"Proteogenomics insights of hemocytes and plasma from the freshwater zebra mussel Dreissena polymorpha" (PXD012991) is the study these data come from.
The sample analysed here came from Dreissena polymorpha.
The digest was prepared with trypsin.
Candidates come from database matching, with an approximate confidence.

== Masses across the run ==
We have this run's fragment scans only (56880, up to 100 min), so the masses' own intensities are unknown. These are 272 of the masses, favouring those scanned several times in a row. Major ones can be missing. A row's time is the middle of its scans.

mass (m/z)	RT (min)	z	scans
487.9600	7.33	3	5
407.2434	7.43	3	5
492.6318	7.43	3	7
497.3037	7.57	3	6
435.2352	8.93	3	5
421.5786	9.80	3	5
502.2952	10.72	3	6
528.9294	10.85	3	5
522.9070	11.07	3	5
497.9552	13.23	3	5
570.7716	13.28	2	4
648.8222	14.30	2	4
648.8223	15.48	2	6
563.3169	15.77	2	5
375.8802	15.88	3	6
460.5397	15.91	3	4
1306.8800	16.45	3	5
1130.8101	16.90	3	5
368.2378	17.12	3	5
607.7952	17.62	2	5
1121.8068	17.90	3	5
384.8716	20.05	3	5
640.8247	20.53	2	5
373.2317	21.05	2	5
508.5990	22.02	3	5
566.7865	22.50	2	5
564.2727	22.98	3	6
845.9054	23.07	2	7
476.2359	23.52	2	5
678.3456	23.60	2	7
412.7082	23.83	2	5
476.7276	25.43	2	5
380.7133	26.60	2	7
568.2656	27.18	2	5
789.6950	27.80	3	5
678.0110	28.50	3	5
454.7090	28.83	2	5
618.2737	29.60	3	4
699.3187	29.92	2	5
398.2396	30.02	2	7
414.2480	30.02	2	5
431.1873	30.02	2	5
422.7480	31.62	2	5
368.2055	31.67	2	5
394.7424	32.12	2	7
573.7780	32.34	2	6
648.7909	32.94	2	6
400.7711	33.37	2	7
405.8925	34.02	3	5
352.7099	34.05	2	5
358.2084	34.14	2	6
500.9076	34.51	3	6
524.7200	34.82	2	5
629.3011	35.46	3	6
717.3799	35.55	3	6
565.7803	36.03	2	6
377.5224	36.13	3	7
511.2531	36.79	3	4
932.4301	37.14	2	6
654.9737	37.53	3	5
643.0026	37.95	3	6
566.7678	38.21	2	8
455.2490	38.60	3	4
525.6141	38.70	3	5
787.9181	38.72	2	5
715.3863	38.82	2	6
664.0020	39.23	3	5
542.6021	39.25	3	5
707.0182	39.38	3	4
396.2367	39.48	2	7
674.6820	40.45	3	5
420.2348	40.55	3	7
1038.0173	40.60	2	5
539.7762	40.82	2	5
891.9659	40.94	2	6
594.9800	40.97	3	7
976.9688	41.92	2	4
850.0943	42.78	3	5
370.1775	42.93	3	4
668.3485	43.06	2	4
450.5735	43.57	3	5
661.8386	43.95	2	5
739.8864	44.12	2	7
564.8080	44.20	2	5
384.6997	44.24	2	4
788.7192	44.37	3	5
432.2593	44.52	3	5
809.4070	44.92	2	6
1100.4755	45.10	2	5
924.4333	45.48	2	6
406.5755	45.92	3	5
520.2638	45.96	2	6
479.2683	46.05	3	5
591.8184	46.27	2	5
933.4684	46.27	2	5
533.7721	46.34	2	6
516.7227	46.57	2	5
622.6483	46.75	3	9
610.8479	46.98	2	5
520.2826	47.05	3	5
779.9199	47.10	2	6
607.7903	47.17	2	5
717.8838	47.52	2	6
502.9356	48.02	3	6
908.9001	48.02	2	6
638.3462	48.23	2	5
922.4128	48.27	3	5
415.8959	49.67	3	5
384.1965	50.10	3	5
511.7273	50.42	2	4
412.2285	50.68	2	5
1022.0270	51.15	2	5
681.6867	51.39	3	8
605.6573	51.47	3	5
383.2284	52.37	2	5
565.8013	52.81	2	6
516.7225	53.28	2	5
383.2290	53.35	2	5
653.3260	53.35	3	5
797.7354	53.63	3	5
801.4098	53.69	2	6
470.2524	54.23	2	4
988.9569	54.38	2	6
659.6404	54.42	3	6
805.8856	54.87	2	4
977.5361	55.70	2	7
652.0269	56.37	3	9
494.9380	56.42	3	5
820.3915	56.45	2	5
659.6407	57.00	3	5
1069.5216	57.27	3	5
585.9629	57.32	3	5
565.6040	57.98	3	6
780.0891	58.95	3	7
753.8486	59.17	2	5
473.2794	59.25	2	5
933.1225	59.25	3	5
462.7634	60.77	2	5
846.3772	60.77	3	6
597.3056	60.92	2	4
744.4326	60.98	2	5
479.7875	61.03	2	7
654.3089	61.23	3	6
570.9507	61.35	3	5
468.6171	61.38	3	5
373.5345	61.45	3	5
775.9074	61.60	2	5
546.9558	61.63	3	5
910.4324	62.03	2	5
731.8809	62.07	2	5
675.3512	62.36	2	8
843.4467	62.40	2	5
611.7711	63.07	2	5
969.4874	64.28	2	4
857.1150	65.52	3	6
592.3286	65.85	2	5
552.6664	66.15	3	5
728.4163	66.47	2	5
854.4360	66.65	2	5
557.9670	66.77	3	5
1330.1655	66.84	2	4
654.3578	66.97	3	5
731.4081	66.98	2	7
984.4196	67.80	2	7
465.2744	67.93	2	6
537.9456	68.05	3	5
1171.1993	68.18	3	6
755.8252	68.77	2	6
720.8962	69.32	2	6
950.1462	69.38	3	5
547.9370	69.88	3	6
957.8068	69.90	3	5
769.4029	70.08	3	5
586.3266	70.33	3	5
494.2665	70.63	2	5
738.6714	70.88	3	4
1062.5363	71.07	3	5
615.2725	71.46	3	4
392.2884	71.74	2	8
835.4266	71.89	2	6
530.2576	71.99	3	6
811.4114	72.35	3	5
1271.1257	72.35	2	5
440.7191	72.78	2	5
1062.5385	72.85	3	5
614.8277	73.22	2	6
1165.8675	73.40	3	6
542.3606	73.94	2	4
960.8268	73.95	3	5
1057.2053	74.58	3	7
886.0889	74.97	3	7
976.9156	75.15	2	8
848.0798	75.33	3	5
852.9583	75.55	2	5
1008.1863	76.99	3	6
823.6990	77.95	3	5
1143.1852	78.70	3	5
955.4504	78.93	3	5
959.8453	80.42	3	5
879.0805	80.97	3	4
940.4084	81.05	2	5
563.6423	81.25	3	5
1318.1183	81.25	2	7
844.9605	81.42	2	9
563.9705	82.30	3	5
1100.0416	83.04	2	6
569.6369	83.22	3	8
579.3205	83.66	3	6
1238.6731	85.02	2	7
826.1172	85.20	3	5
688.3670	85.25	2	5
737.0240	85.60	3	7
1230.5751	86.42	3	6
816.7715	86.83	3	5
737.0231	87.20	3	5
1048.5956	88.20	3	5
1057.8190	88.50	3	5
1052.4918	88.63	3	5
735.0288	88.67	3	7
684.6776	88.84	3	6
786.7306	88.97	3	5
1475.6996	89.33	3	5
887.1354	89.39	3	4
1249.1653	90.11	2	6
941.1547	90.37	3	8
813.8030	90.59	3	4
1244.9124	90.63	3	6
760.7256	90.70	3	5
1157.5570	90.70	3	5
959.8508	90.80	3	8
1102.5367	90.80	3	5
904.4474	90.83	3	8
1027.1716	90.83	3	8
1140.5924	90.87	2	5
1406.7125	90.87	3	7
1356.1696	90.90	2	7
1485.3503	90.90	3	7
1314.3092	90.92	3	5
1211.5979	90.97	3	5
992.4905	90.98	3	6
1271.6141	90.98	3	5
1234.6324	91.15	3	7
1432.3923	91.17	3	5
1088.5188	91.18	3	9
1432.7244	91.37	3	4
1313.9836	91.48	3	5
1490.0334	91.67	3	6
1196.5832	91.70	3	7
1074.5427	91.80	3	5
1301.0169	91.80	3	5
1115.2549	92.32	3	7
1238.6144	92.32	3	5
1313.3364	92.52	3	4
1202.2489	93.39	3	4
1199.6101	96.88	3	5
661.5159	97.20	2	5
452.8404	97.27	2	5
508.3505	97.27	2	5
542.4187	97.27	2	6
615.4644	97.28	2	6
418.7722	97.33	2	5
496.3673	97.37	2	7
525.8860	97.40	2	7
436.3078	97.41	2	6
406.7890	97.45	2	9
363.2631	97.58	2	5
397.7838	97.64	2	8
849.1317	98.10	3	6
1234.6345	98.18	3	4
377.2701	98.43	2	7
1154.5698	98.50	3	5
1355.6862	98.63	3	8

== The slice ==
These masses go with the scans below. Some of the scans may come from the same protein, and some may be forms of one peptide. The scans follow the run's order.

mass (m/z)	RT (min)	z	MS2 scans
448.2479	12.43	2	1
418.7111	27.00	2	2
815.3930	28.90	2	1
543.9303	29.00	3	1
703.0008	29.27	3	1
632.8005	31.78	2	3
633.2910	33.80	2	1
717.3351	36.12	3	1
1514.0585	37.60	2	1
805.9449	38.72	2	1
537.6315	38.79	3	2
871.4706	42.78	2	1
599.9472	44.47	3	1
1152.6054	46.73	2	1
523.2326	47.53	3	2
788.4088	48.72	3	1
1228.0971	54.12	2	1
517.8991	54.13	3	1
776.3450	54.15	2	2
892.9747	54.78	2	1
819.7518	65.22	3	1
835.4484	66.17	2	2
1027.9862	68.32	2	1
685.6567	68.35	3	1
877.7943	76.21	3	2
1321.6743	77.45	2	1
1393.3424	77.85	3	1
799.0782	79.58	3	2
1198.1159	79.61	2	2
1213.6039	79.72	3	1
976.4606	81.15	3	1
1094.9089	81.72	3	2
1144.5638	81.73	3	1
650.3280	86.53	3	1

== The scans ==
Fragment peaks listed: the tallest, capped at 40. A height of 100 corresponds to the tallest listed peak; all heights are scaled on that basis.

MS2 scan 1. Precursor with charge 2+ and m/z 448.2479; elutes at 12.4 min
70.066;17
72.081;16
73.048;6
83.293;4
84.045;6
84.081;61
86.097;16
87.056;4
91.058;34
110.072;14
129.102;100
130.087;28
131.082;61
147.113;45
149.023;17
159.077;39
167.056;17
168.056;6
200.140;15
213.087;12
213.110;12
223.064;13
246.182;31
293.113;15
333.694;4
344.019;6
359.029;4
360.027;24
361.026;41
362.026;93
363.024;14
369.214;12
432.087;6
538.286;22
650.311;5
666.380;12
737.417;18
Fragment matches: y_1 147.113, y_2 246.182, y_4 538.286, y_5 666.380, y_5²⁺ 333.694, y_6 737.417, y_6²⁺ 369.214, b_2 159.077, b_6 650.311, y_1-H2O 129.102, y_1-NH3 130.087, a_2 131.082, imm. V 72.081, imm. E-H2O 84.045, imm. K-NH3 84.081
Call: SAAKYEVK
Probability: 0.99
From: Protein disulfide-isomerase (DPMN_032325, A0A9D4M3R1)

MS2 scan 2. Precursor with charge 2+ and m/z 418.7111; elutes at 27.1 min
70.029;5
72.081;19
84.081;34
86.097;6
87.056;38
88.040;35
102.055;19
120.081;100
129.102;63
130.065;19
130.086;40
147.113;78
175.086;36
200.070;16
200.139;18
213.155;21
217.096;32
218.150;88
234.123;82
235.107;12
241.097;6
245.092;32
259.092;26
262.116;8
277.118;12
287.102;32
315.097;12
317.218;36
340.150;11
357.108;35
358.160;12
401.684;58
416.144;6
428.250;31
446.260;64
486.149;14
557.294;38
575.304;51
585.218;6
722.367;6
Fragment matches: y_1 147.113, y_2 218.150, y_3 317.218, y_4 446.260, y_5 575.304, y_6 722.367, b_2 262.116, y_1-H2O 129.102, y_1-NH3 130.086, y_2-H2O 200.139, y_4-H2O 428.250, y_5-H2O 557.294, b_2-NH3 245.092, a_1 87.056, a_2 234.123, int EE 259.092, int FE 277.118, int EEV-H2O 340.150, int EEV 358.160, imm. V 72.081, imm. K-NH3 84.081, imm. E 102.055, imm. F 120.081
Call: NFEEVAK
Probability: 0.99
From: Protein disulfide-isomerase (DPMN_032325, A0A9D4M3R1)

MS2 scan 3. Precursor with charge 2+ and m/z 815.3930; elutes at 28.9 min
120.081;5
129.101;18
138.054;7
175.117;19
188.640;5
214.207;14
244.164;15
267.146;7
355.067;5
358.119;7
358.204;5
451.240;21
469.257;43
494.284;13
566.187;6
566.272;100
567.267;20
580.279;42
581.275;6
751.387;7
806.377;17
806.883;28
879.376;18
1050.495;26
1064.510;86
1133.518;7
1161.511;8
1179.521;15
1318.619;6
Fragment matches: y_1 175.117, y_5 580.279, y_8 879.376, y_10 1064.510, y_11 1179.521, b_3 451.240, b_4 566.272, b_6 751.387, b_9 1050.495, y_11-H2O 1161.511, y_11-H2O²⁺ 581.275, y_12-NH3 1318.619, a_2 267.146, p-H2O²⁺ 806.377, p-NH3²⁺ 806.883, imm. F 120.081
Call: FFRN[Deamidated]GKPSDYNAGR
Probability: 0.90
From: Protein disulfide-isomerase (DPMN_032325, A0A9D4M3R1)

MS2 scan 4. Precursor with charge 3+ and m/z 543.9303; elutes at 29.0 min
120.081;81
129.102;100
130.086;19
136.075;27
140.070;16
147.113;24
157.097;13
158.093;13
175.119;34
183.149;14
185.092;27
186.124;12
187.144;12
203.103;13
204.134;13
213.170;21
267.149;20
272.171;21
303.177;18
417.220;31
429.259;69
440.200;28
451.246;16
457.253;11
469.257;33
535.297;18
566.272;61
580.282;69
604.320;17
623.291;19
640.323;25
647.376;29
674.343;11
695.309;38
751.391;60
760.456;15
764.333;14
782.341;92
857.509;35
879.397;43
The same neutral mass as scan 3, in a different charge state and at about the same time. The peaks in common include scan 3's b_3, b_4, b_6, y_1, y_5 and y_8.
Fragment matches: y_1 175.119, y_3 303.177, y_4 417.220, y_5 580.282, y_6 695.309, y_7 782.341, y_8 879.397, y_8²⁺ 440.200, b_3 451.246, b_4 566.272, b_5 623.291, b_6 751.391, y_1-NH3 158.093, y_7-H2O 764.333, a_2 267.149, int PS-CO 157.097, int PS 185.092, int GK 186.124, int RN[Deamidated]GK 457.253, imm. F 120.081, imm. Y 136.075
Call: FFRN[Deamidated]GKPSDYNAGR
Probability: 0.98
From: Protein disulfide-isomerase (DPMN_032325, A0A9D4M3R1)

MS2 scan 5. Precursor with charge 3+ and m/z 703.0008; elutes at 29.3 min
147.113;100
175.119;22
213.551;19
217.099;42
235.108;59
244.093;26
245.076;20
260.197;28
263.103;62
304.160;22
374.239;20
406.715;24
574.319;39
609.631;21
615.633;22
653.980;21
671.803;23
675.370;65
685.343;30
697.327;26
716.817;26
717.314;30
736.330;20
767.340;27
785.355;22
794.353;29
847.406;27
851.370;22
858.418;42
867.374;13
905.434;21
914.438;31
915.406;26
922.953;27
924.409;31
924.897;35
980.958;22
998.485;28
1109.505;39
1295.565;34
Fragment matches: y_1 147.113, y_2 260.197, y_3 374.239, y_5 574.319, y_6 675.370, y_7²⁺ 406.715, y_9 998.485, y_15²⁺ 858.418, y_16²⁺ 922.953, y_16³⁺ 615.633, y_17³⁺ 653.980, b_2 263.103, b_7 847.406, b_9 1109.505, b_11 1295.565, b_12²⁺ 716.817, b_13²⁺ 767.340, b_15²⁺ 867.374, b_16²⁺ 924.409, b_17²⁺ 980.958, y_16-NH3²⁺ 914.438, b_14-NH3²⁺ 794.353, b_16-H2O²⁺ 915.406, a_2 235.108, p-NH3³⁺ 697.327, int EN 244.093, int DE 245.076, b_12²⁺ isotope 717.314
Call: FDEGKNRFDGEHTAENLK
Probability: 0.99
From: Protein disulfide-isomerase (DPMN_032325, A0A9D4M3R1)

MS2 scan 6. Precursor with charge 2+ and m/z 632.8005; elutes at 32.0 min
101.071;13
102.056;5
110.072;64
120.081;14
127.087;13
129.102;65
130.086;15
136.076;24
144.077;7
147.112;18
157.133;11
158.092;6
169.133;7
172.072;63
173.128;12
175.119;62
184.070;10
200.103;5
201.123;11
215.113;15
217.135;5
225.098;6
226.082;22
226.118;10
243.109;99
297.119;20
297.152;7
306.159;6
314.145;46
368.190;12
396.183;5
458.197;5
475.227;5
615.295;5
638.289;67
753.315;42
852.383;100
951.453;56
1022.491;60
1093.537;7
Fragment matches: y_1 175.119, y_4 475.227, y_5 638.289, y_6 753.315, y_7 852.383, y_8 951.453, y_9 1022.491, b_2 172.072, b_3 243.109, b_4 314.145, y_1-NH3 158.092, y_4-NH3 458.197, b_3-H2O 225.098, b_3-NH3 226.082, b_4-NH3 297.119, b_5-NH3 396.183, a_2 144.077, a_3 215.113, int GAA 200.103, imm. E 102.056, imm. Y 136.076
Call: NGAAVVDYNGER
Probability: 0.99
From: Protein disulfide-isomerase (DPMN_032325, A0A9D4M3R1)

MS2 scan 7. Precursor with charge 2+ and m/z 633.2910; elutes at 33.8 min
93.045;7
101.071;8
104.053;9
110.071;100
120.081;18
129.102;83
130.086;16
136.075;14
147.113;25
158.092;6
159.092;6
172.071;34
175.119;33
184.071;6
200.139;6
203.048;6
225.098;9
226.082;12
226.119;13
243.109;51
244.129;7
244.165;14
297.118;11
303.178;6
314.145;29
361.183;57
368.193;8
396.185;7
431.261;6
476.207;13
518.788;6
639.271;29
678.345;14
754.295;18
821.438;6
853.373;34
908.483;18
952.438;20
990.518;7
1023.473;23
Compared with scan 6, the neutral mass is about 0.98 Da heavier. Recurring here: that scan's b_2, b_3, b_4 and y_1. Moved by the same mass: scan 6's y_4 to 476.207, y_5 to 639.271, y_6 to 754.295, y_7 to 853.373, y_8 to 952.438.
Fragment matches: y_1 175.119, y_3 361.183, y_4 476.207, y_5 639.271, y_6 754.295, y_7 853.373, y_8 952.438, y_9 1023.473, b_2 172.071, b_3 243.109, b_4 314.145, y_1-NH3 158.092, b_3-H2O 225.098, b_3-NH3 226.082, b_4-NH3 297.118, b_5-NH3 396.185, imm. Y 136.075
Call: NGAAVVDYN[Deamidated]GER
Probability: 0.99
From: Protein disulfide-isomerase (DPMN_032325, A0A9D4M3R1)

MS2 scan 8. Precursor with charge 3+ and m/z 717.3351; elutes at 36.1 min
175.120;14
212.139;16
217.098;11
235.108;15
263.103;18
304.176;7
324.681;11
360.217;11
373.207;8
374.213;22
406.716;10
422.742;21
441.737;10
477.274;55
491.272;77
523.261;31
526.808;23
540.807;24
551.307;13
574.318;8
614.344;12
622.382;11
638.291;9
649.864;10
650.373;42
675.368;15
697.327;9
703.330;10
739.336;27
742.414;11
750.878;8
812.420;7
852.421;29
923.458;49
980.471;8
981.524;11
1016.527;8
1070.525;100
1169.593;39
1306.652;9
Fragment matches: y_5 574.318, y_6 675.368, y_7 812.420, y_7²⁺ 406.716, b_2 263.103, y_8-H2O 923.458, y_9-H2O 980.471, a_2 235.108
Call: FDEGK[Carbamyl]NRFDGEHTAENLK
Probability: 0.35
From: Protein disulfide-isomerase (DPMN_032325, A0A9D4M3R1), if the peptide is right

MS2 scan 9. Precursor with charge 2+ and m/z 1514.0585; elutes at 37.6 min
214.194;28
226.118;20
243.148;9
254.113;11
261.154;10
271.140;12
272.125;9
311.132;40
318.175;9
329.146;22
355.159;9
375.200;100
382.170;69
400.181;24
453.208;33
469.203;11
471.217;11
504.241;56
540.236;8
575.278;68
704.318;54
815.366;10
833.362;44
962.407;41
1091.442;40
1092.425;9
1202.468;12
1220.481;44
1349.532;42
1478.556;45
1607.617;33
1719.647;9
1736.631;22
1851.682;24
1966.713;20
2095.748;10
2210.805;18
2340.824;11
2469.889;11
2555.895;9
Fragment matches: y_2 261.154, y_3 318.175, y_4 375.200, y_5 504.241, y_6 575.278, y_7 704.318, y_8 833.362, y_9 962.407, y_10 1091.442, y_11 1220.481, y_12 1349.532, y_13 1478.556, y_14 1607.617, y_15 1736.631, y_16 1851.682, y_17 1966.713, y_18 2095.748, y_19 2210.805, y_22 2555.895, b_3 272.125, b_4 329.146, b_5 400.181, b_6 471.217, y_11-H2O 1202.468, y_15-NH3 1719.647, b_3-H2O 254.113, b_4-H2O 311.132, b_5-H2O 382.170, b_6-H2O 453.208, b_7-H2O 540.236, int AAGA 271.140
Call: EAAGAASEEDEDDEEEEEEEEEAEGGNK picked at isotope +1
Probability: 0.99
From: Protein disulfide-isomerase (DPMN_032325, A0A9D4M3R1)

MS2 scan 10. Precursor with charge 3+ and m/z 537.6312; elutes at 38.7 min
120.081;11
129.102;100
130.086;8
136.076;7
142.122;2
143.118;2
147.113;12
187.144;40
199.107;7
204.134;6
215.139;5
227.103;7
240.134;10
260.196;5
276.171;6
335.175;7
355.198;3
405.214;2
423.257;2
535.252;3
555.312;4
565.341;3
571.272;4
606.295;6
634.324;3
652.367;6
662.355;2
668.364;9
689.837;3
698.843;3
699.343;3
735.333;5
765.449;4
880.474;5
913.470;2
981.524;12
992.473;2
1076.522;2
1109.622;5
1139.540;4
Fragment matches: y_1 147.113, y_2 260.196, y_3 423.257, y_5 565.341, y_6 652.367, y_7 765.449, y_8 880.474, y_9 981.524, y_10 1109.622, y_10²⁺ 555.312, y_12²⁺ 668.364, b_2 276.171, y_1-H2O 129.102, y_1-NH3 130.086, int KPE 355.198, int PEKTD 571.272, imm. F 120.081, imm. Y 136.076
Call: FKPEKTDLSAAYIK
Probability: 0.99
From: Protein disulfide-isomerase (DPMN_032325, A0A9D4M3R1)
Probably mixed in: TIEKFEKEAAEMGK, charge 3, m/z 537.61; its peaks: y_2 204.134, b_2 215.139, y_3 335.175, y_5 535.252, y_6 606.295, y_7 735.333, y_9 992.473, y_10 1139.540

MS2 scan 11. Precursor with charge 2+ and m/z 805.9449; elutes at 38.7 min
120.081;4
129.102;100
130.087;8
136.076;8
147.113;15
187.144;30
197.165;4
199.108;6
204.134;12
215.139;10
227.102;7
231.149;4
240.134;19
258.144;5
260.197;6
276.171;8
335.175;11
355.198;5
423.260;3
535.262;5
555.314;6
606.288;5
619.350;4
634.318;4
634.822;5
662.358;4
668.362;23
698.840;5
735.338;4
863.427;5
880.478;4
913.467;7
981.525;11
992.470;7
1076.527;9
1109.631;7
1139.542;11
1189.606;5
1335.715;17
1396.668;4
The same neutral mass as scan 10, in a different charge state and at about the same time. The peaks in common include that scan's b_2, y_1, y_2, y_3, y_8, y_9, y_10²⁺ and y_12²⁺.
Fragment matches: y_1 147.113, y_2 260.197, y_3 423.260, y_8 880.478, y_9 981.525, y_10²⁺ 555.314, y_12 1335.715, y_12²⁺ 668.362, b_2 276.171, y_1-H2O 129.102, y_1-NH3 130.087, int KPE 355.198, imm. F 120.081, imm. Y 136.076
Call: FKPEKTDLSAAYIK
Probability: 0.99
From: Protein disulfide-isomerase (DPMN_032325, A0A9D4M3R1)

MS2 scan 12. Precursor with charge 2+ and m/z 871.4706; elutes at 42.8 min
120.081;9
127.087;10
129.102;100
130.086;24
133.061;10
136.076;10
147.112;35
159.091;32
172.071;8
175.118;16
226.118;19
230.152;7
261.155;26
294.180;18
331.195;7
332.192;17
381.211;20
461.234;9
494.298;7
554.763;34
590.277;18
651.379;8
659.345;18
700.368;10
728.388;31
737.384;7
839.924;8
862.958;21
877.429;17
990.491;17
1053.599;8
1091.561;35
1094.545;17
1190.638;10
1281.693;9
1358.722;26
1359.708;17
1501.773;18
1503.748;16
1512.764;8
Fragment matches: y_1 147.112, y_2 261.155, y_3 332.192, y_4 461.234, y_5 590.277, y_8 877.429, y_9 990.491, y_10 1091.561, y_11 1190.638, y_13 1358.722, y_14²⁺ 728.388, y_15 1512.764, b_2 230.152, b_7 651.379, b_11 1053.599, b_13 1281.693, y_1-H2O 129.102, y_1-NH3 130.086, p-NH3²⁺ 862.958
Call: KTGPPAVTLSTVEEANK
Probability: 0.99
From: Protein disulfide-isomerase (DPMN_032325, A0A9D4M3R1)

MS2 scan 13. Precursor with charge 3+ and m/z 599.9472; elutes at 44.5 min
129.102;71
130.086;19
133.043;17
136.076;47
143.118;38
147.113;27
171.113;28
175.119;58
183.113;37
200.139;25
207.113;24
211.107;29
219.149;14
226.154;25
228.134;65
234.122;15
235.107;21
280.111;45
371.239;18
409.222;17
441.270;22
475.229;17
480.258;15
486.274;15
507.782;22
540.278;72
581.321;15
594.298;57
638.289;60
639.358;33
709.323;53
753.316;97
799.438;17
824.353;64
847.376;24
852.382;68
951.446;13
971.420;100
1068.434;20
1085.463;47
Compared with scan 6, the neutral mass is about 533.23 Da heavier. Recurring here: that scan's y_1, y_4, y_5, y_6, y_7 and y_8. Shifted by that mass: that scan's b_4 to 847.376 (b_8 here).
Fragment matches: y_1 175.119, y_4 475.229, y_5 638.289, y_6 753.316, y_7 852.382, y_8 951.446, b_8 847.376, a_1 133.043, a_2 280.111, int PKN[Deamidated]GAA 540.278, imm. Y 136.076
Call: C[Carbamidomethyl]FPKN[Deamidated]GAAVVDYNGER
Probability: 0.75
From: Protein disulfide-isomerase (DPMN_032325, A0A9D4M3R1), if the peptide is right

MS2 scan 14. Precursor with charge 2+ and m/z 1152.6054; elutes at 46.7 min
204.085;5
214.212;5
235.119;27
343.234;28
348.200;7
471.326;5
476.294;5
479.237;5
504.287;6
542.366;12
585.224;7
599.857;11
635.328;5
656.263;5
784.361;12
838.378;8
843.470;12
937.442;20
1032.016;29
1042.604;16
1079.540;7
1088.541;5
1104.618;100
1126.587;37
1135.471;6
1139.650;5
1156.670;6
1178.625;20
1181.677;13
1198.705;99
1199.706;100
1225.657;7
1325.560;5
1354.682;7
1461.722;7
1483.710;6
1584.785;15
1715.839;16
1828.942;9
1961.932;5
Fragment matches: y_3 343.234, y_4 471.326, y_5 542.366, y_7 843.470, y_10 1126.587, y_11 1225.657, y_12 1354.682, y_14 1584.785, y_15 1715.839, y_16 1828.942, y_18²⁺ 1032.016, b_4 476.294, b_9 1079.540, b_10 1178.625, b_13 1461.722, int PHL 348.200, int PADWDA 656.263
Call: IKPHLMTEEVPADWDAKPVK
Probability: 0.99
From: Protein disulfide-isomerase (DPMN_032325, A0A9D4M3R1)

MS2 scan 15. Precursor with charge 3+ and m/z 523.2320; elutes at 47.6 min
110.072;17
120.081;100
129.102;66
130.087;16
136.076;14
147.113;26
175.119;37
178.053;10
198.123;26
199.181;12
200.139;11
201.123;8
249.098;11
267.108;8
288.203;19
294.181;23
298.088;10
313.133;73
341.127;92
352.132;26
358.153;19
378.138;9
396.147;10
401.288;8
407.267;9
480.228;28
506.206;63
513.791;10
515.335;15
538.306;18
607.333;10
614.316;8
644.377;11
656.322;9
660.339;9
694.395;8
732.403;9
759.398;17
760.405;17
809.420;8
Fragment matches: y_1 147.113, y_2 294.181, y_3 407.267, y_4 538.306, y_6 694.395, y_7 809.420, b_2 267.108, b_3 396.147, y_1-H2O 129.102, y_1-NH3 130.087, b_2-H2O 249.098, b_3-H2O 378.138, imm. H 110.072, imm. F 120.081
Call: EHEM[Oxidation]ESDGVMLFK
Probability: 0.99
From: Protein disulfide-isomerase (DPMN_032325, A0A9D4M3R1)

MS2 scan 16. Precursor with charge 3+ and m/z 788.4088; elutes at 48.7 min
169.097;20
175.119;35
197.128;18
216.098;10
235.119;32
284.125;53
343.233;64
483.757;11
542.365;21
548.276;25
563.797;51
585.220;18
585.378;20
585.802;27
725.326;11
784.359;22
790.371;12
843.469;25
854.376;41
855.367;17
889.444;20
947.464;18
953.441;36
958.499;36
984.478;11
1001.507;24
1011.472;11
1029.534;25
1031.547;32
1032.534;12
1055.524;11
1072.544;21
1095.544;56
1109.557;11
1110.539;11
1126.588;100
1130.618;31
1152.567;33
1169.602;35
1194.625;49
Fragment matches: y_3 343.233, y_5 585.378, y_8 1001.507, y_9 1072.544, y_10 1169.602, b_8²⁺ 483.757, b_9 1095.544, b_9²⁺ 548.276, b_10 1194.625, y_8-NH3 984.478, y_9-NH3 1055.524, y_10-NH3 1152.567, b_10-CH4SO 1130.618, int PAD 284.125, int PHLM[Oxidation]TE 725.326
Call: IKPHLM[Oxidation]TEEVPADWDAK[Carbamyl]PVK
Probability: 0.25
From: Protein disulfide-isomerase (DPMN_032325, A0A9D4M3R1), if the peptide is right

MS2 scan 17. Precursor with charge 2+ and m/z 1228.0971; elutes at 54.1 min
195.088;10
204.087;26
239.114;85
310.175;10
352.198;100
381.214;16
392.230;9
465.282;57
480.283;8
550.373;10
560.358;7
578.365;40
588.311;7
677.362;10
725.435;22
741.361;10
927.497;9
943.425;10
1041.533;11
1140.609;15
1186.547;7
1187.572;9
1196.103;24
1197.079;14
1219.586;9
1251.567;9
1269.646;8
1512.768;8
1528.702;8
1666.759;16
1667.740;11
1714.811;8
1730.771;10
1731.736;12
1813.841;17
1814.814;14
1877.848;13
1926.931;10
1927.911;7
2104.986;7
Fragment matches: y_2 310.175, y_3 381.214, y_4 480.283, y_6 741.361, y_8 943.425, y_10 1186.547, y_13 1528.702, y_15 1730.771, y_16 1877.848, b_2 239.114, b_3 352.198, b_4 465.282, b_5 578.365, b_6 725.435, b_8 927.497, b_9 1041.533, b_10 1140.609, b_11 1269.646, b_13 1512.768, b_15 1714.811, y_6-CH4SO 677.362, y_15-CH4SO 1666.759, b_5-H2O 560.358, a_5 550.373, p-CH4SO²⁺ 1196.103, p-NH3²⁺ 1219.586
Call: THILLFSDNVEKDSDNM[Oxidation]VAYK
Probability: 0.99
From: Protein disulfide-isomerase (DPMN_032325, A0A9D4M3R1)

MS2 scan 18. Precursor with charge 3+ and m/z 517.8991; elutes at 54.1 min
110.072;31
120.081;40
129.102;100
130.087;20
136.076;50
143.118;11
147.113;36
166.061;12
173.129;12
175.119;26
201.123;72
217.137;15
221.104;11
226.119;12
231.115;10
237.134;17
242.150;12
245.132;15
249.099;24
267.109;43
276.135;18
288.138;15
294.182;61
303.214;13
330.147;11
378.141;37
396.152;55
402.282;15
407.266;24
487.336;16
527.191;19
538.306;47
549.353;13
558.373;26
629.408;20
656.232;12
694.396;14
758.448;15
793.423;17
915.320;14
Relative to scan 15, this peptide measures about 16.00 Da lighter. Shared peaks include scan 15's b_2, b_3, y_1, y_2, y_3, y_4 and y_6.
Fragment matches: y_1 147.113, y_2 294.182, y_3 407.266, y_4 538.306, y_6 694.396, b_2 267.109, b_3 396.152, b_4 527.191, b_5 656.232, b_8 915.320, y_1-H2O 129.102, y_1-NH3 130.087, b_2-H2O 249.099, b_3-H2O 378.141, int ML-CO 217.137, int VM 231.115, int ML 245.132, int GVM 288.138, imm. H 110.072, imm. F 120.081
Call: EHEMESDGVMLFK
Probability: 0.99
From: Protein disulfide-isomerase (DPMN_032325, A0A9D4M3R1)

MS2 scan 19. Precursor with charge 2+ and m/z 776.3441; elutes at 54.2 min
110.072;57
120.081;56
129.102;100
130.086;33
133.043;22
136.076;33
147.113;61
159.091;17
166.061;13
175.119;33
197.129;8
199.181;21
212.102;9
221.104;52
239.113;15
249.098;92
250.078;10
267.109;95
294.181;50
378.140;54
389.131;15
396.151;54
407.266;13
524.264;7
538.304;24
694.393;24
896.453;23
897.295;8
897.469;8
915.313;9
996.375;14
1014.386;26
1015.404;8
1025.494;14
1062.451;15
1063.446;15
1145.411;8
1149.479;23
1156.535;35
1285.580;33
Same neutral mass as scan 18, in a different charge state and at about the same time. The peaks in common include scan 18's b_2, b_3, b_8, y_1, y_2, y_3, y_4 and y_6.
Fragment matches: y_1 147.113, y_2 294.181, y_3 407.266, y_4 538.304, y_6 694.393, y_8 896.453, y_9 1025.494, y_10 1156.535, y_11 1285.580, b_2 267.109, b_3 396.151, b_8 915.313, b_9 1014.386, b_10 1145.411, y_1-H2O 129.102, y_1-NH3 130.086, b_2-H2O 249.098, b_3-H2O 378.140, b_8-H2O 897.295, b_9-H2O 996.375, a_2 239.113, int ESDG 389.131, imm. H 110.072, imm. F 120.081
Call: EHEMESDGVMLFK
Probability: 0.99
From: Protein disulfide-isomerase (DPMN_032325, A0A9D4M3R1)

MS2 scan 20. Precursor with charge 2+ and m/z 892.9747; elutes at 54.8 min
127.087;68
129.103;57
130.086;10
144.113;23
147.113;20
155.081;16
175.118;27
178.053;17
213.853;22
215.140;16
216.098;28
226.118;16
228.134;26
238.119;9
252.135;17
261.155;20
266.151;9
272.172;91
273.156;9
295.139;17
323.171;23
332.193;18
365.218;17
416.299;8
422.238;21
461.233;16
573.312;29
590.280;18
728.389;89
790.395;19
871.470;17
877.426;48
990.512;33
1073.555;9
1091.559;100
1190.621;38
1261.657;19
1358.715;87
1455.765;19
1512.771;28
Against scan 12, the neutral mass is about 43.01 Da heavier. Shared peaks include that scan's y_4, y_5, y_8, y_9, y_10, y_11, y_13 and y_14²⁺. Moved by the same mass: scan 12's b_2 to 273.156.
Fragment matches: y_1 147.113, y_2 261.155, y_3 332.193, y_4 461.233, y_5 590.280, y_7 790.395, y_8 877.426, y_9 990.512, y_10 1091.559, y_11 1190.621, y_12 1261.657, y_13 1358.715, y_14 1455.765, y_14²⁺ 728.389, b_2 273.156, y_1-H2O 129.103, y_1-NH3 130.086, y_10-H2O 1073.555, a_1 144.113, int GP-CO 127.087, int GP 155.081, int TL 215.140, int GPP 252.135, int PPA 266.151, int GPPA 323.171, int PPAV 365.218
Call: K[Carbamyl]TGPPAVTLSTVEEANK
Probability: 0.90
From: Protein disulfide-isomerase (DPMN_032325, A0A9D4M3R1)

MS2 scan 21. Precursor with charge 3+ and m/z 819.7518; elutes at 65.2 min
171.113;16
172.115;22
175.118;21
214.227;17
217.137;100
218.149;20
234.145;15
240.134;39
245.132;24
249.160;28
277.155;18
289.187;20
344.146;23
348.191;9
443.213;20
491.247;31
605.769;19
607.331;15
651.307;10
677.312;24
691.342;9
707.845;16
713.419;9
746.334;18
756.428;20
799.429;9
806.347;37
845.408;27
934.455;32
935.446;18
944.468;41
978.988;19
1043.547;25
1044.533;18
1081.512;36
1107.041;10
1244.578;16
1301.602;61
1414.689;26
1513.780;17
Fragment matches: y_2 218.149, y_3 289.187, y_5 491.247, y_7 677.312, y_8 806.347, y_9 934.455, y_10 1081.512, y_11 1244.578, y_12 1301.602, y_12²⁺ 651.307, y_13 1414.689, y_13²⁺ 707.845, y_14 1513.780, y_20²⁺ 1107.041, b_2 245.132, b_6 746.334, b_7 845.408, b_8 944.468, b_9 1043.547, b_11²⁺ 607.331, a_2 217.137, int IG 171.113, int DEV 344.146, int DEVV 443.213
Call: MIEKDEVVVIGYFKEADSDAAK
Probability: 0.90
From: Protein disulfide-isomerase (DPMN_032325, A0A9D4M3R1)

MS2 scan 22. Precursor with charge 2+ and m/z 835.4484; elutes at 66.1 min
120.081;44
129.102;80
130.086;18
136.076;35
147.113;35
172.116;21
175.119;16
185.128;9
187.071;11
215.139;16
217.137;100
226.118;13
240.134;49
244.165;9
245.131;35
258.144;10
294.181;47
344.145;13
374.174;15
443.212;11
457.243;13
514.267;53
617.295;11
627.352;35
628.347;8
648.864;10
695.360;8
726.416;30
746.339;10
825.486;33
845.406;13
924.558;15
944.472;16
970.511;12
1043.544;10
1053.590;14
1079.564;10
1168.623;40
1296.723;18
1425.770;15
Relative to scan 21, the neutral mass is about 787.35 Da lighter. Shared peaks include that scan's b_2, b_6, b_7, b_8 and b_9. Moved by the same mass: that scan's y_13 to 627.352 (y_5 here), y_14 to 726.416 (y_6 here).
Fragment matches: y_1 147.113, y_2 294.181, y_3 457.243, y_4 514.267, y_5 627.352, y_6 726.416, y_7 825.486, y_8 924.558, y_9 1053.590, y_10 1168.623, y_11 1296.723, y_11²⁺ 648.864, y_12 1425.770, b_2 245.131, b_3 374.174, b_5 617.295, b_6 746.339, b_7 845.406, b_8 944.472, b_9 1043.544, y_1-H2O 129.102, y_1-NH3 130.086, a_2 217.137, int EK-H2O 240.134, int EK 258.144, int DEV 344.145, int DEVV 443.212, imm. F 120.081, imm. Y 136.076
Call: MIEKDEVVVIGYFK
Probability: 0.99
From: Protein disulfide-isomerase (DPMN_032325, A0A9D4M3R1)

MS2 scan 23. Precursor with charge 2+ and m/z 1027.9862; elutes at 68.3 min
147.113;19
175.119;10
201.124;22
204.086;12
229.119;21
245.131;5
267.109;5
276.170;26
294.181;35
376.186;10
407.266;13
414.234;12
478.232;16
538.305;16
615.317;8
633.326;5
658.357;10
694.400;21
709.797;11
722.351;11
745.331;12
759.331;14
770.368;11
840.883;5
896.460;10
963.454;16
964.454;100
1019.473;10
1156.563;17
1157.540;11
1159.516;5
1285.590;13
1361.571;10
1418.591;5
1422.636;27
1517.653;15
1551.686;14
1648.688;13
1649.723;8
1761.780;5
Relative to scan 18, the neutral mass is about 503.28 Da heavier. The peaks in common include that scan's y_1, y_2, y_3, y_4 and y_6. Moved by the same mass: that scan's b_5 to 1159.516 (b_9 here), b_8 to 1418.591 (b_12 here).
Fragment matches: y_1 147.113, y_2 294.181, y_3 407.266, y_4 538.305, y_6 694.400, y_8 896.460, y_11 1285.590, y_12 1422.636, y_13 1551.686, b_2 229.119, b_3 376.186, b_5 633.326, b_9 1159.516, b_11 1361.571, b_12 1418.591, b_12²⁺ 709.797, b_13 1517.653, b_13²⁺ 759.331, b_14 1648.688, b_15 1761.780, y_2-H2O 276.170, b_5-H2O 615.317, a_2 201.124, p-NH3²⁺ 1019.473, int ML 245.131, int EH 267.109
Call: DLFKEHEMESDGVMLFK
Probability: 0.99
From: Protein disulfide-isomerase (DPMN_032325, A0A9D4M3R1)

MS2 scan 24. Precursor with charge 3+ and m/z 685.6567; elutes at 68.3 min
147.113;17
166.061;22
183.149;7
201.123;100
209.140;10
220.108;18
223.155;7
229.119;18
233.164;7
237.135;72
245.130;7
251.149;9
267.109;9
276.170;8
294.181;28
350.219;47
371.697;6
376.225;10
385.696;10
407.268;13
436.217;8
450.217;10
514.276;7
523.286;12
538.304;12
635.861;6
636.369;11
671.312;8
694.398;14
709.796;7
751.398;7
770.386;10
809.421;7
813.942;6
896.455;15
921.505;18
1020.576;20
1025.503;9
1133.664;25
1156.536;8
Same neutral mass as scan 23, in a different charge state and at about the same time. Recurring here: that scan's b_2, b_12²⁺, y_1, y_2, y_3, y_4, y_6 and y_8.
Fragment matches: y_1 147.113, y_2 294.181, y_3 407.268, y_4 538.304, y_6 694.398, y_7 809.421, y_8 896.455, y_9 1025.503, y_10 1156.536, b_2 229.119, b_6 770.386, b_6²⁺ 385.696, b_7²⁺ 450.217, b_12²⁺ 709.796, y_2-H2O 276.170, a_2 201.123, int EH 267.109
Call: DLFKEHEMESDGVMLFK
Probability: 0.99
From: Protein disulfide-isomerase (DPMN_032325, A0A9D4M3R1)

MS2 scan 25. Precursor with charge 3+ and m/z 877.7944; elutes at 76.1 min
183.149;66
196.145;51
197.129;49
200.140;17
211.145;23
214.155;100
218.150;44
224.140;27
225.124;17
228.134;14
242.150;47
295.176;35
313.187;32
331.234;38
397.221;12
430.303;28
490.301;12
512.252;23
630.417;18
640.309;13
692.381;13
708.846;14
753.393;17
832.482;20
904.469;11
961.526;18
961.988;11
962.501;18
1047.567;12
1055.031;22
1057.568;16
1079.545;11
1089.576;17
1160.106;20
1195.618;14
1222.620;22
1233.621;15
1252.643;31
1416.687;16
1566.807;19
Fragment matches: y_2 218.150, y_3 331.234, y_4 430.303, y_6 630.417, y_8 832.482, y_9 961.526, y_10 1089.576, y_11 1252.643, y_14 1566.807, y_16²⁺ 904.469, y_17²⁺ 961.988, y_18²⁺ 1055.031, y_20²⁺ 1160.106, y_21²⁺ 1195.618, b_2 242.150, b_3 313.187, y_2-H2O 200.140, b_2-H2O 224.140, b_2-NH3 225.124, b_3-H2O 295.176, b_6-NH3 692.381, b_9-H2O 1047.567, b_11-H2O 1233.621, a_2 214.155, int PI-CO 183.149, int PI 211.145, int PIW 397.221, int PIWD 512.252, int PIWDQ 640.309, int PIWDQL 753.393
Call: QIAPIWDQLGEKYQESDSIVIAK
Probability: 0.99
From: Protein disulfide-isomerase (DPMN_032325, A0A9D4M3R1)

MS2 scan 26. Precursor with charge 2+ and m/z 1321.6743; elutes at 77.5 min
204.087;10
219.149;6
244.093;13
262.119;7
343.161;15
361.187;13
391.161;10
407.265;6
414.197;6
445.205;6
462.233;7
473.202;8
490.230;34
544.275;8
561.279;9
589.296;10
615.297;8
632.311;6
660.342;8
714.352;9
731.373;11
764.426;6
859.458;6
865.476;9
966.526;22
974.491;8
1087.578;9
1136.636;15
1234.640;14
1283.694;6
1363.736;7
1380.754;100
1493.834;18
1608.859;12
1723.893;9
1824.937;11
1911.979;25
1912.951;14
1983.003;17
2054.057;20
Fragment matches: y_3 407.265, y_6 764.426, y_7 865.476, y_8 966.526, y_10 1136.636, y_11 1283.694, y_12 1380.754, y_13 1493.834, y_14 1608.859, y_15 1723.893, y_16 1824.937, y_17 1911.979, y_18 1983.003, y_19 2054.057, b_3 361.187, b_4 490.230, b_5 589.296, b_6 660.342, b_7 731.373, y_12-NH3 1363.736, b_4-NH3 473.202, b_7-NH3 714.352, a_2 219.149, a_4 462.233, int NE 244.093, int FN 262.119, int NEV 343.161, int FNE 391.161, int NEVA 414.197
Call: VFNEVAASTDDIPFGITTNKDLFK
Probability: 0.99
From: Protein disulfide-isomerase (DPMN_032325, A0A9D4M3R1)

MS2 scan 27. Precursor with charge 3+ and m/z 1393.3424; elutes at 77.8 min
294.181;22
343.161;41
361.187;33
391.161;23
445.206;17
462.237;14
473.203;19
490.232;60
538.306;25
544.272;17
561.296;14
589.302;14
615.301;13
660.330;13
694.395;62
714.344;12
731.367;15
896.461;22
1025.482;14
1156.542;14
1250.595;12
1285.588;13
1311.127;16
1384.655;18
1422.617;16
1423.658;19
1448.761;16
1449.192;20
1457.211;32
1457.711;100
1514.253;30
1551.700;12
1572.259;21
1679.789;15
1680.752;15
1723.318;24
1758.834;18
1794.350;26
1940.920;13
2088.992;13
Fragment matches: y_2 294.181, y_4 538.306, y_6 694.395, y_8 896.461, y_9 1025.482, y_10 1156.542, y_11 1285.588, y_12 1422.617, y_13 1551.700, y_14 1679.789, y_21²⁺ 1250.595, y_25²⁺ 1457.711, y_26²⁺ 1514.253, y_30²⁺ 1723.318, y_31²⁺ 1758.834, y_32²⁺ 1794.350, b_3 361.187, b_4 490.232, b_5 589.302, b_6 660.330, b_7 731.367, y_25-NH3²⁺ 1449.192, b_4-NH3 473.203, b_7-NH3 714.344, a_4 462.237, int NEV 343.161, int FNE 391.161
Call: VFNEVAASTDDIPFGITTN[Deamidated]KDLFKEHEMESDGVMLFK picked at isotope +2
Probability: 0.90
From: Protein disulfide-isomerase (DPMN_032325, A0A9D4M3R1)

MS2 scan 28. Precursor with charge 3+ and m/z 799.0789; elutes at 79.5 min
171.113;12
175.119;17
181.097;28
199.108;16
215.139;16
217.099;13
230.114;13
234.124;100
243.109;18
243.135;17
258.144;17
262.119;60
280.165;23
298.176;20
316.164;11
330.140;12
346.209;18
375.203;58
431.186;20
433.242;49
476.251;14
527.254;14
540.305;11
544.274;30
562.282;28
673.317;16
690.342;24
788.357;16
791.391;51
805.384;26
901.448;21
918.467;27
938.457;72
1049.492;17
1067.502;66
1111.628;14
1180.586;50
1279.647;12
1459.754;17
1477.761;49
Fragment matches: y_3 346.209, y_4 433.242, y_5 562.282, y_6 690.342, y_7 791.391, y_8 938.457, y_9 1067.502, y_10 1180.586, y_11 1279.647, y_13 1477.761, b_2 262.119, b_3 375.203, b_4 476.251, b_7 805.384, b_8 918.467, y_2-NH3 258.144, y_5-H2O 544.274, y_6-NH3 673.317, y_9-H2O 1049.492, y_13-H2O 1459.754, b_7-NH3 788.357, b_8-NH3 901.448, a_2 234.124, int PT-CO 171.113, int PT-H2O 181.097, int PT 199.108, int IT 215.139, int TQ 230.114, int NQ 243.109, int IE 243.135, int PTV-H2O 280.165, int PTV 298.176, int SNQ 330.140, int TSNQ 431.186, int PTVIE 540.305
Call: NFITSNQLPTVIEFTQESAQK
Probability: 0.99
From: Protein disulfide-isomerase (DPMN_032325, A0A9D4M3R1)

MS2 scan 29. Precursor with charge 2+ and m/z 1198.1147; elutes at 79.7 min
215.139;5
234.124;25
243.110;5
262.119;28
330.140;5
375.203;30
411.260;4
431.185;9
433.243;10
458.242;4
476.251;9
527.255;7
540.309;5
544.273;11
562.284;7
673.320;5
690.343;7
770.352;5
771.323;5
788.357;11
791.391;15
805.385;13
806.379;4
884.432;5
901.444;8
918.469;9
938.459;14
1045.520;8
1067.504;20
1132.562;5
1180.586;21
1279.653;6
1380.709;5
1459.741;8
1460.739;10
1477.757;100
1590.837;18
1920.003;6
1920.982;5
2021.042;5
Same neutral mass as scan 28, at another charge and at about the same time. Shared peaks include scan 28's y_5, y_6, y_7, y_8, y_9, y_10, y_11 and y_13.
Fragment matches: y_4 433.243, y_5 562.284, y_6 690.343, y_7 791.391, y_8 938.459, y_9 1067.504, y_10 1180.586, y_11 1279.653, y_12 1380.709, y_13 1477.757, y_14 1590.837, b_2 262.119, b_3 375.203, b_4 476.251, b_7 805.385, b_8 918.469, y_5-H2O 544.273, y_6-NH3 673.320, y_13-H2O 1459.741, y_13-NH3 1460.739, b_4-H2O 458.242, b_7-NH3 788.357, b_8-NH3 901.444, a_2 234.124, int IT 215.139, int NQ 243.110, int SNQ 330.140, int LPTV 411.260
Call: NFITSNQLPTVIEFTQESAQK
Probability: 0.99
From: Protein disulfide-isomerase (DPMN_032325, A0A9D4M3R1)

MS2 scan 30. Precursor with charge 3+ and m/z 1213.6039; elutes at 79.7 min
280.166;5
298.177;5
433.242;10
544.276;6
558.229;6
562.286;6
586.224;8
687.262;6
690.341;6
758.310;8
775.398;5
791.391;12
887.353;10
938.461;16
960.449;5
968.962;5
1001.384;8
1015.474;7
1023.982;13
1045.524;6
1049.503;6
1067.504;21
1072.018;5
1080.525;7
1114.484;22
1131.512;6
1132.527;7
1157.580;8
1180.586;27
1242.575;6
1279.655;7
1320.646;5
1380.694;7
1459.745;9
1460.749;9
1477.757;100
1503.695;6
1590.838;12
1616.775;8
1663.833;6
Fragment matches: y_4 433.242, y_5 562.286, y_6 690.341, y_7 791.391, y_8 938.461, y_9 1067.504, y_10 1180.586, y_11 1279.655, y_12 1380.694, y_13 1477.757, y_14 1590.838, b_5 586.224, b_7 758.310, b_8 887.353, b_10 1114.484, b_11 1242.575, b_13 1503.695, b_14 1616.775, b_18²⁺ 1023.982, b_19²⁺ 1080.525, y_5-H2O 544.276, y_13-H2O 1459.745, b_18-NH3²⁺ 1015.474, b_19-NH3²⁺ 1072.018, a_5 558.229, int PTV-H2O 280.166, int PTV 298.177, y_13-H2O isotope 1460.749
Call: FDGEHTAENLKNFITSNQLPTVIEFTQESAQK picked at isotope +2
Probability: 0.99
From: Protein disulfide-isomerase (DPMN_032325, A0A9D4M3R1)

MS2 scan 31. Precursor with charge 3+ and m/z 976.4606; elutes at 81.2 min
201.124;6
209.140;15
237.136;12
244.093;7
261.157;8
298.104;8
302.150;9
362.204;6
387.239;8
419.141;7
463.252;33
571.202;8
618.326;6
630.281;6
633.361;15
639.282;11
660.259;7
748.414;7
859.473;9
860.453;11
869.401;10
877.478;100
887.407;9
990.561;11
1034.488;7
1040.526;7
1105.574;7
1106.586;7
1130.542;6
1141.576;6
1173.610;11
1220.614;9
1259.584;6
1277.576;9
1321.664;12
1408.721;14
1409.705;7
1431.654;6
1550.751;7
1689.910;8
Fragment matches: y_2 261.157, y_3 362.204, y_4 463.252, y_6 633.361, y_8 877.478, y_9 990.561, y_10 1105.574, y_11 1220.614, y_12 1321.664, y_13 1408.721, y_15 1550.751, b_7 660.259, b_9 887.407, b_10 1034.488, b_12 1277.576, b_12²⁺ 639.282, y_8-H2O 859.473, y_8-NH3 860.453, b_3-H2O 298.104, b_6-H2O 571.202, b_9-H2O 869.401, b_12-H2O²⁺ 630.281, int NE 244.093, int PFG 302.150, int STDD 419.141, y_10 isotope 1106.586
Call: EADSDAAKVFNEVAASTDDIPFGITTNK picked at isotope +1
Probability: 0.80
Other possibilities: EADSDAAKVFN[Deamidated]EVAASTDDIPFGITTNK, probability 0.10
The extra dalton could be deamidation or an isotope peak.
From: Protein disulfide-isomerase (DPMN_032325, A0A9D4M3R1)

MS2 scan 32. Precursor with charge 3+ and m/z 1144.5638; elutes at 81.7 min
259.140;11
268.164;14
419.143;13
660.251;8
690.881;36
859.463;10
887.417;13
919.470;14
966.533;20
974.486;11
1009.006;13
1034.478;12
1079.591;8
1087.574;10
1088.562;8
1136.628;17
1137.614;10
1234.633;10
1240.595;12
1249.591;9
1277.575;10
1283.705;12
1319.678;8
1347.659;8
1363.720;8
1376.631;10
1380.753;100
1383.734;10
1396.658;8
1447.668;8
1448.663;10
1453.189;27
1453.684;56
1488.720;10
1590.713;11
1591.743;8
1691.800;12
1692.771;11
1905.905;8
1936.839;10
Fragment matches: y_8 966.533, y_9 1079.591, y_10 1136.628, y_11 1283.705, y_12 1380.753, y_12²⁺ 690.881, b_7 660.251, b_9 887.417, b_10 1034.478, b_12 1277.575, b_13 1376.631, b_14 1447.668, b_19 1936.839, y_12-NH3 1363.720, int STDD 419.143, b_14 isotope 1448.663
Call: EADSDAAKVFNEVAASTDDIPFGITTNKDLFK picked at isotope +2
Probability: 0.90
From: Protein disulfide-isomerase (DPMN_032325, A0A9D4M3R1)

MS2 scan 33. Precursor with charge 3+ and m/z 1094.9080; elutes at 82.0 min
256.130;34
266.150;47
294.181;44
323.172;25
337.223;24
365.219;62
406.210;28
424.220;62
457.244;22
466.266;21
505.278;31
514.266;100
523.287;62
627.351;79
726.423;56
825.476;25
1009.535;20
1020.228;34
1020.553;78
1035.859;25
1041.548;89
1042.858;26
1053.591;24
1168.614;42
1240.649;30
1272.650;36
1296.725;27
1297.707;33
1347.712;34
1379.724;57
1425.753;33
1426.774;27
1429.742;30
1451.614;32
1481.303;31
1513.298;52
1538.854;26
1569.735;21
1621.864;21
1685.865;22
Fragment matches: y_2 294.181, y_3 457.244, y_4 514.266, y_5 627.351, y_6 726.423, y_7 825.476, y_9 1053.591, y_10 1168.614, y_11 1296.725, y_12 1425.753, y_13 1538.854, y_14 1685.865, y_22²⁺ 1272.650, y_24²⁺ 1379.724, y_27²⁺ 1513.298, y_28³⁺ 1041.548, b_3 256.130, b_5 424.220, b_6 523.287, y_22-CH4SO²⁺ 1240.649, y_24-CH4SO²⁺ 1347.712, y_27-CH4SO²⁺ 1481.303, b_5-H2O 406.210, b_6-H2O 505.278, int PPA 266.150, int GPPA 323.172, int PPAV 365.219, int PPAVT 466.266
Call: TGPPAVTLSTVEEANKM[Oxidation]IEKDEVVVIGYFK picked at isotope +2
Probability: 0.99
From: Protein disulfide-isomerase (DPMN_032325, A0A9D4M3R1)

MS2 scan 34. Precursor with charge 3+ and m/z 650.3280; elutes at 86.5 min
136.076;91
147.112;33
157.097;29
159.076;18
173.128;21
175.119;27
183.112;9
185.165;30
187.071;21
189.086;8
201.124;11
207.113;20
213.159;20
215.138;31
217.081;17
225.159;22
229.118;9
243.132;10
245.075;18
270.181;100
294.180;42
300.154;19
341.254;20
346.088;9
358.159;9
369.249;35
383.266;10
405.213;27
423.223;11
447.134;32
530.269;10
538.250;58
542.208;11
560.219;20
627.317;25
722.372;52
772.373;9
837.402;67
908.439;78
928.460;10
Fragment matches: y_1 147.112, y_2 294.180, y_3 423.223, y_4 538.250, y_6 722.372, y_7 837.402, y_8 908.439, b_2 157.097, b_3 270.181, b_4 369.249, b_9 928.460, y_3-H2O 405.213, a_4 341.254, int AD-CO 159.076, int VL-CO 185.165, int AD 187.071, int TD-CO 189.086, int DI-CO 201.124, int VL 213.159, int LT 215.138, int TD 217.081, int DI 229.118, int DE 245.075, int DIA 300.154, int DDD 346.088, int IDE 358.159, int TDDD 447.134
Call: GVLVLTDDDIADAIDEFK
Probability: 0.99
From: Protein disulfide-isomerase (DPMN_032325, A0A9D4M3R1)

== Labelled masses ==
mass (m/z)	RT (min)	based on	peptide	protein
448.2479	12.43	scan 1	SAAKYEVK	Protein disulfide-isomerase (A0A9D4M3R1)
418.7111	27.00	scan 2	NFEEVAK	Protein disulfide-isomerase (A0A9D4M3R1)
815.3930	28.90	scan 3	FFRN[Deamidated]GKPSDYNAGR	Protein disulfide-isomerase (A0A9D4M3R1)
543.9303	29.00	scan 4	FFRN[Deamidated]GKPSDYNAGR	Protein disulfide-isomerase (A0A9D4M3R1)
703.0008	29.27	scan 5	FDEGKNRFDGEHTAENLK	Protein disulfide-isomerase (A0A9D4M3R1)
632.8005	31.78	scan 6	NGAAVVDYNGER	Protein disulfide-isomerase (A0A9D4M3R1)
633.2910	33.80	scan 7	NGAAVVDYN[Deamidated]GER	Protein disulfide-isomerase (A0A9D4M3R1)
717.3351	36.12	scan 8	FDEGK[Carbamyl]NRFDGEHTAENLK (only a guess)	Protein disulfide-isomerase (A0A9D4M3R1), if the peptide is right
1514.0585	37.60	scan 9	EAAGAASEEDEDDEEEEEEEEEAEGGNK picked at isotope +1	Protein disulfide-isomerase (A0A9D4M3R1)
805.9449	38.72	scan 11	FKPEKTDLSAAYIK	Protein disulfide-isomerase (A0A9D4M3R1)
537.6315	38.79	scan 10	FKPEKTDLSAAYIK	Protein disulfide-isomerase (A0A9D4M3R1)
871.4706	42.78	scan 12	KTGPPAVTLSTVEEANK	Protein disulfide-isomerase (A0A9D4M3R1)
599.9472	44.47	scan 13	C[Carbamidomethyl]FPKN[Deamidated]GAAVVDYNGER (uncertain)	Protein disulfide-isomerase (A0A9D4M3R1), if the peptide is right
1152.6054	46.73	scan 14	IKPHLMTEEVPADWDAKPVK	Protein disulfide-isomerase (A0A9D4M3R1)
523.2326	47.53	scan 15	EHEM[Oxidation]ESDGVMLFK	Protein disulfide-isomerase (A0A9D4M3R1)
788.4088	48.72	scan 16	IKPHLM[Oxidation]TEEVPADWDAK[Carbamyl]PVK (only a guess)	Protein disulfide-isomerase (A0A9D4M3R1), if the peptide is right
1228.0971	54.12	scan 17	THILLFSDNVEKDSDNM[Oxidation]VAYK	Protein disulfide-isomerase (A0A9D4M3R1)
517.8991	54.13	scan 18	EHEMESDGVMLFK	Protein disulfide-isomerase (A0A9D4M3R1)
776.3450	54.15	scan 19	EHEMESDGVMLFK	Protein disulfide-isomerase (A0A9D4M3R1)
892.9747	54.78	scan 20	K[Carbamyl]TGPPAVTLSTVEEANK	Protein disulfide-isomerase (A0A9D4M3R1)
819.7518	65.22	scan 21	MIEKDEVVVIGYFKEADSDAAK	Protein disulfide-isomerase (A0A9D4M3R1)
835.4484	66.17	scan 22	MIEKDEVVVIGYFK	Protein disulfide-isomerase (A0A9D4M3R1)
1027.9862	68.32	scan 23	DLFKEHEMESDGVMLFK	Protein disulfide-isomerase (A0A9D4M3R1)
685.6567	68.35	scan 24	DLFKEHEMESDGVMLFK	Protein disulfide-isomerase (A0A9D4M3R1)
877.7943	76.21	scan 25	QIAPIWDQLGEKYQESDSIVIAK	Protein disulfide-isomerase (A0A9D4M3R1)
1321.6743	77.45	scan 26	VFNEVAASTDDIPFGITTNKDLFK	Protein disulfide-isomerase (A0A9D4M3R1)
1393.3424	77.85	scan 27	VFNEVAASTDDIPFGITTN[Deamidated]KDLFKEHEMESDGVMLFK picked at isotope +2	Protein disulfide-isomerase (A0A9D4M3R1)
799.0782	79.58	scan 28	NFITSNQLPTVIEFTQESAQK	Protein disulfide-isomerase (A0A9D4M3R1)
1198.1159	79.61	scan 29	NFITSNQLPTVIEFTQESAQK	Protein disulfide-isomerase (A0A9D4M3R1)
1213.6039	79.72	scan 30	FDGEHTAENLKNFITSNQLPTVIEFTQESAQK picked at isotope +2	Protein disulfide-isomerase (A0A9D4M3R1)
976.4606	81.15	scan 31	EADSDAAKVFNEVAASTDDIPFGITTNK picked at isotope +1 (uncertain)	Protein disulfide-isomerase (A0A9D4M3R1)
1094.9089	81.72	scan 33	TGPPAVTLSTVEEANKM[Oxidation]IEKDEVVVIGYFK picked at isotope +2	Protein disulfide-isomerase (A0A9D4M3R1)
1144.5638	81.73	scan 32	EADSDAAKVFNEVAASTDDIPFGITTNKDLFK picked at isotope +2	Protein disulfide-isomerase (A0A9D4M3R1)
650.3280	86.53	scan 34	GVLVLTDDDIADAIDEFK	Protein disulfide-isomerase (A0A9D4M3R1)

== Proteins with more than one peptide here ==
- Scans 1, 2, 3, 4, 5, 6, 7, 9, 10, 11, 12, 14, 15, 17, 18, 19, 20, 21, 22, 23, 24, 25, 26, 27, 28, 29, 30, 31, 32, 33 and 34: 23 peptides of Protein disulfide-isomerase (DPMN_032325, A0A9D4M3R1). These scans cover residues 25-42, 90-97, 104-117, 129-204, 206-244, 252-272, 323-336, 347-366, 372-378, 398-420, 445-456 and 472-499 of its 505 residues. Scans 8, 13 and 16 may belong here too.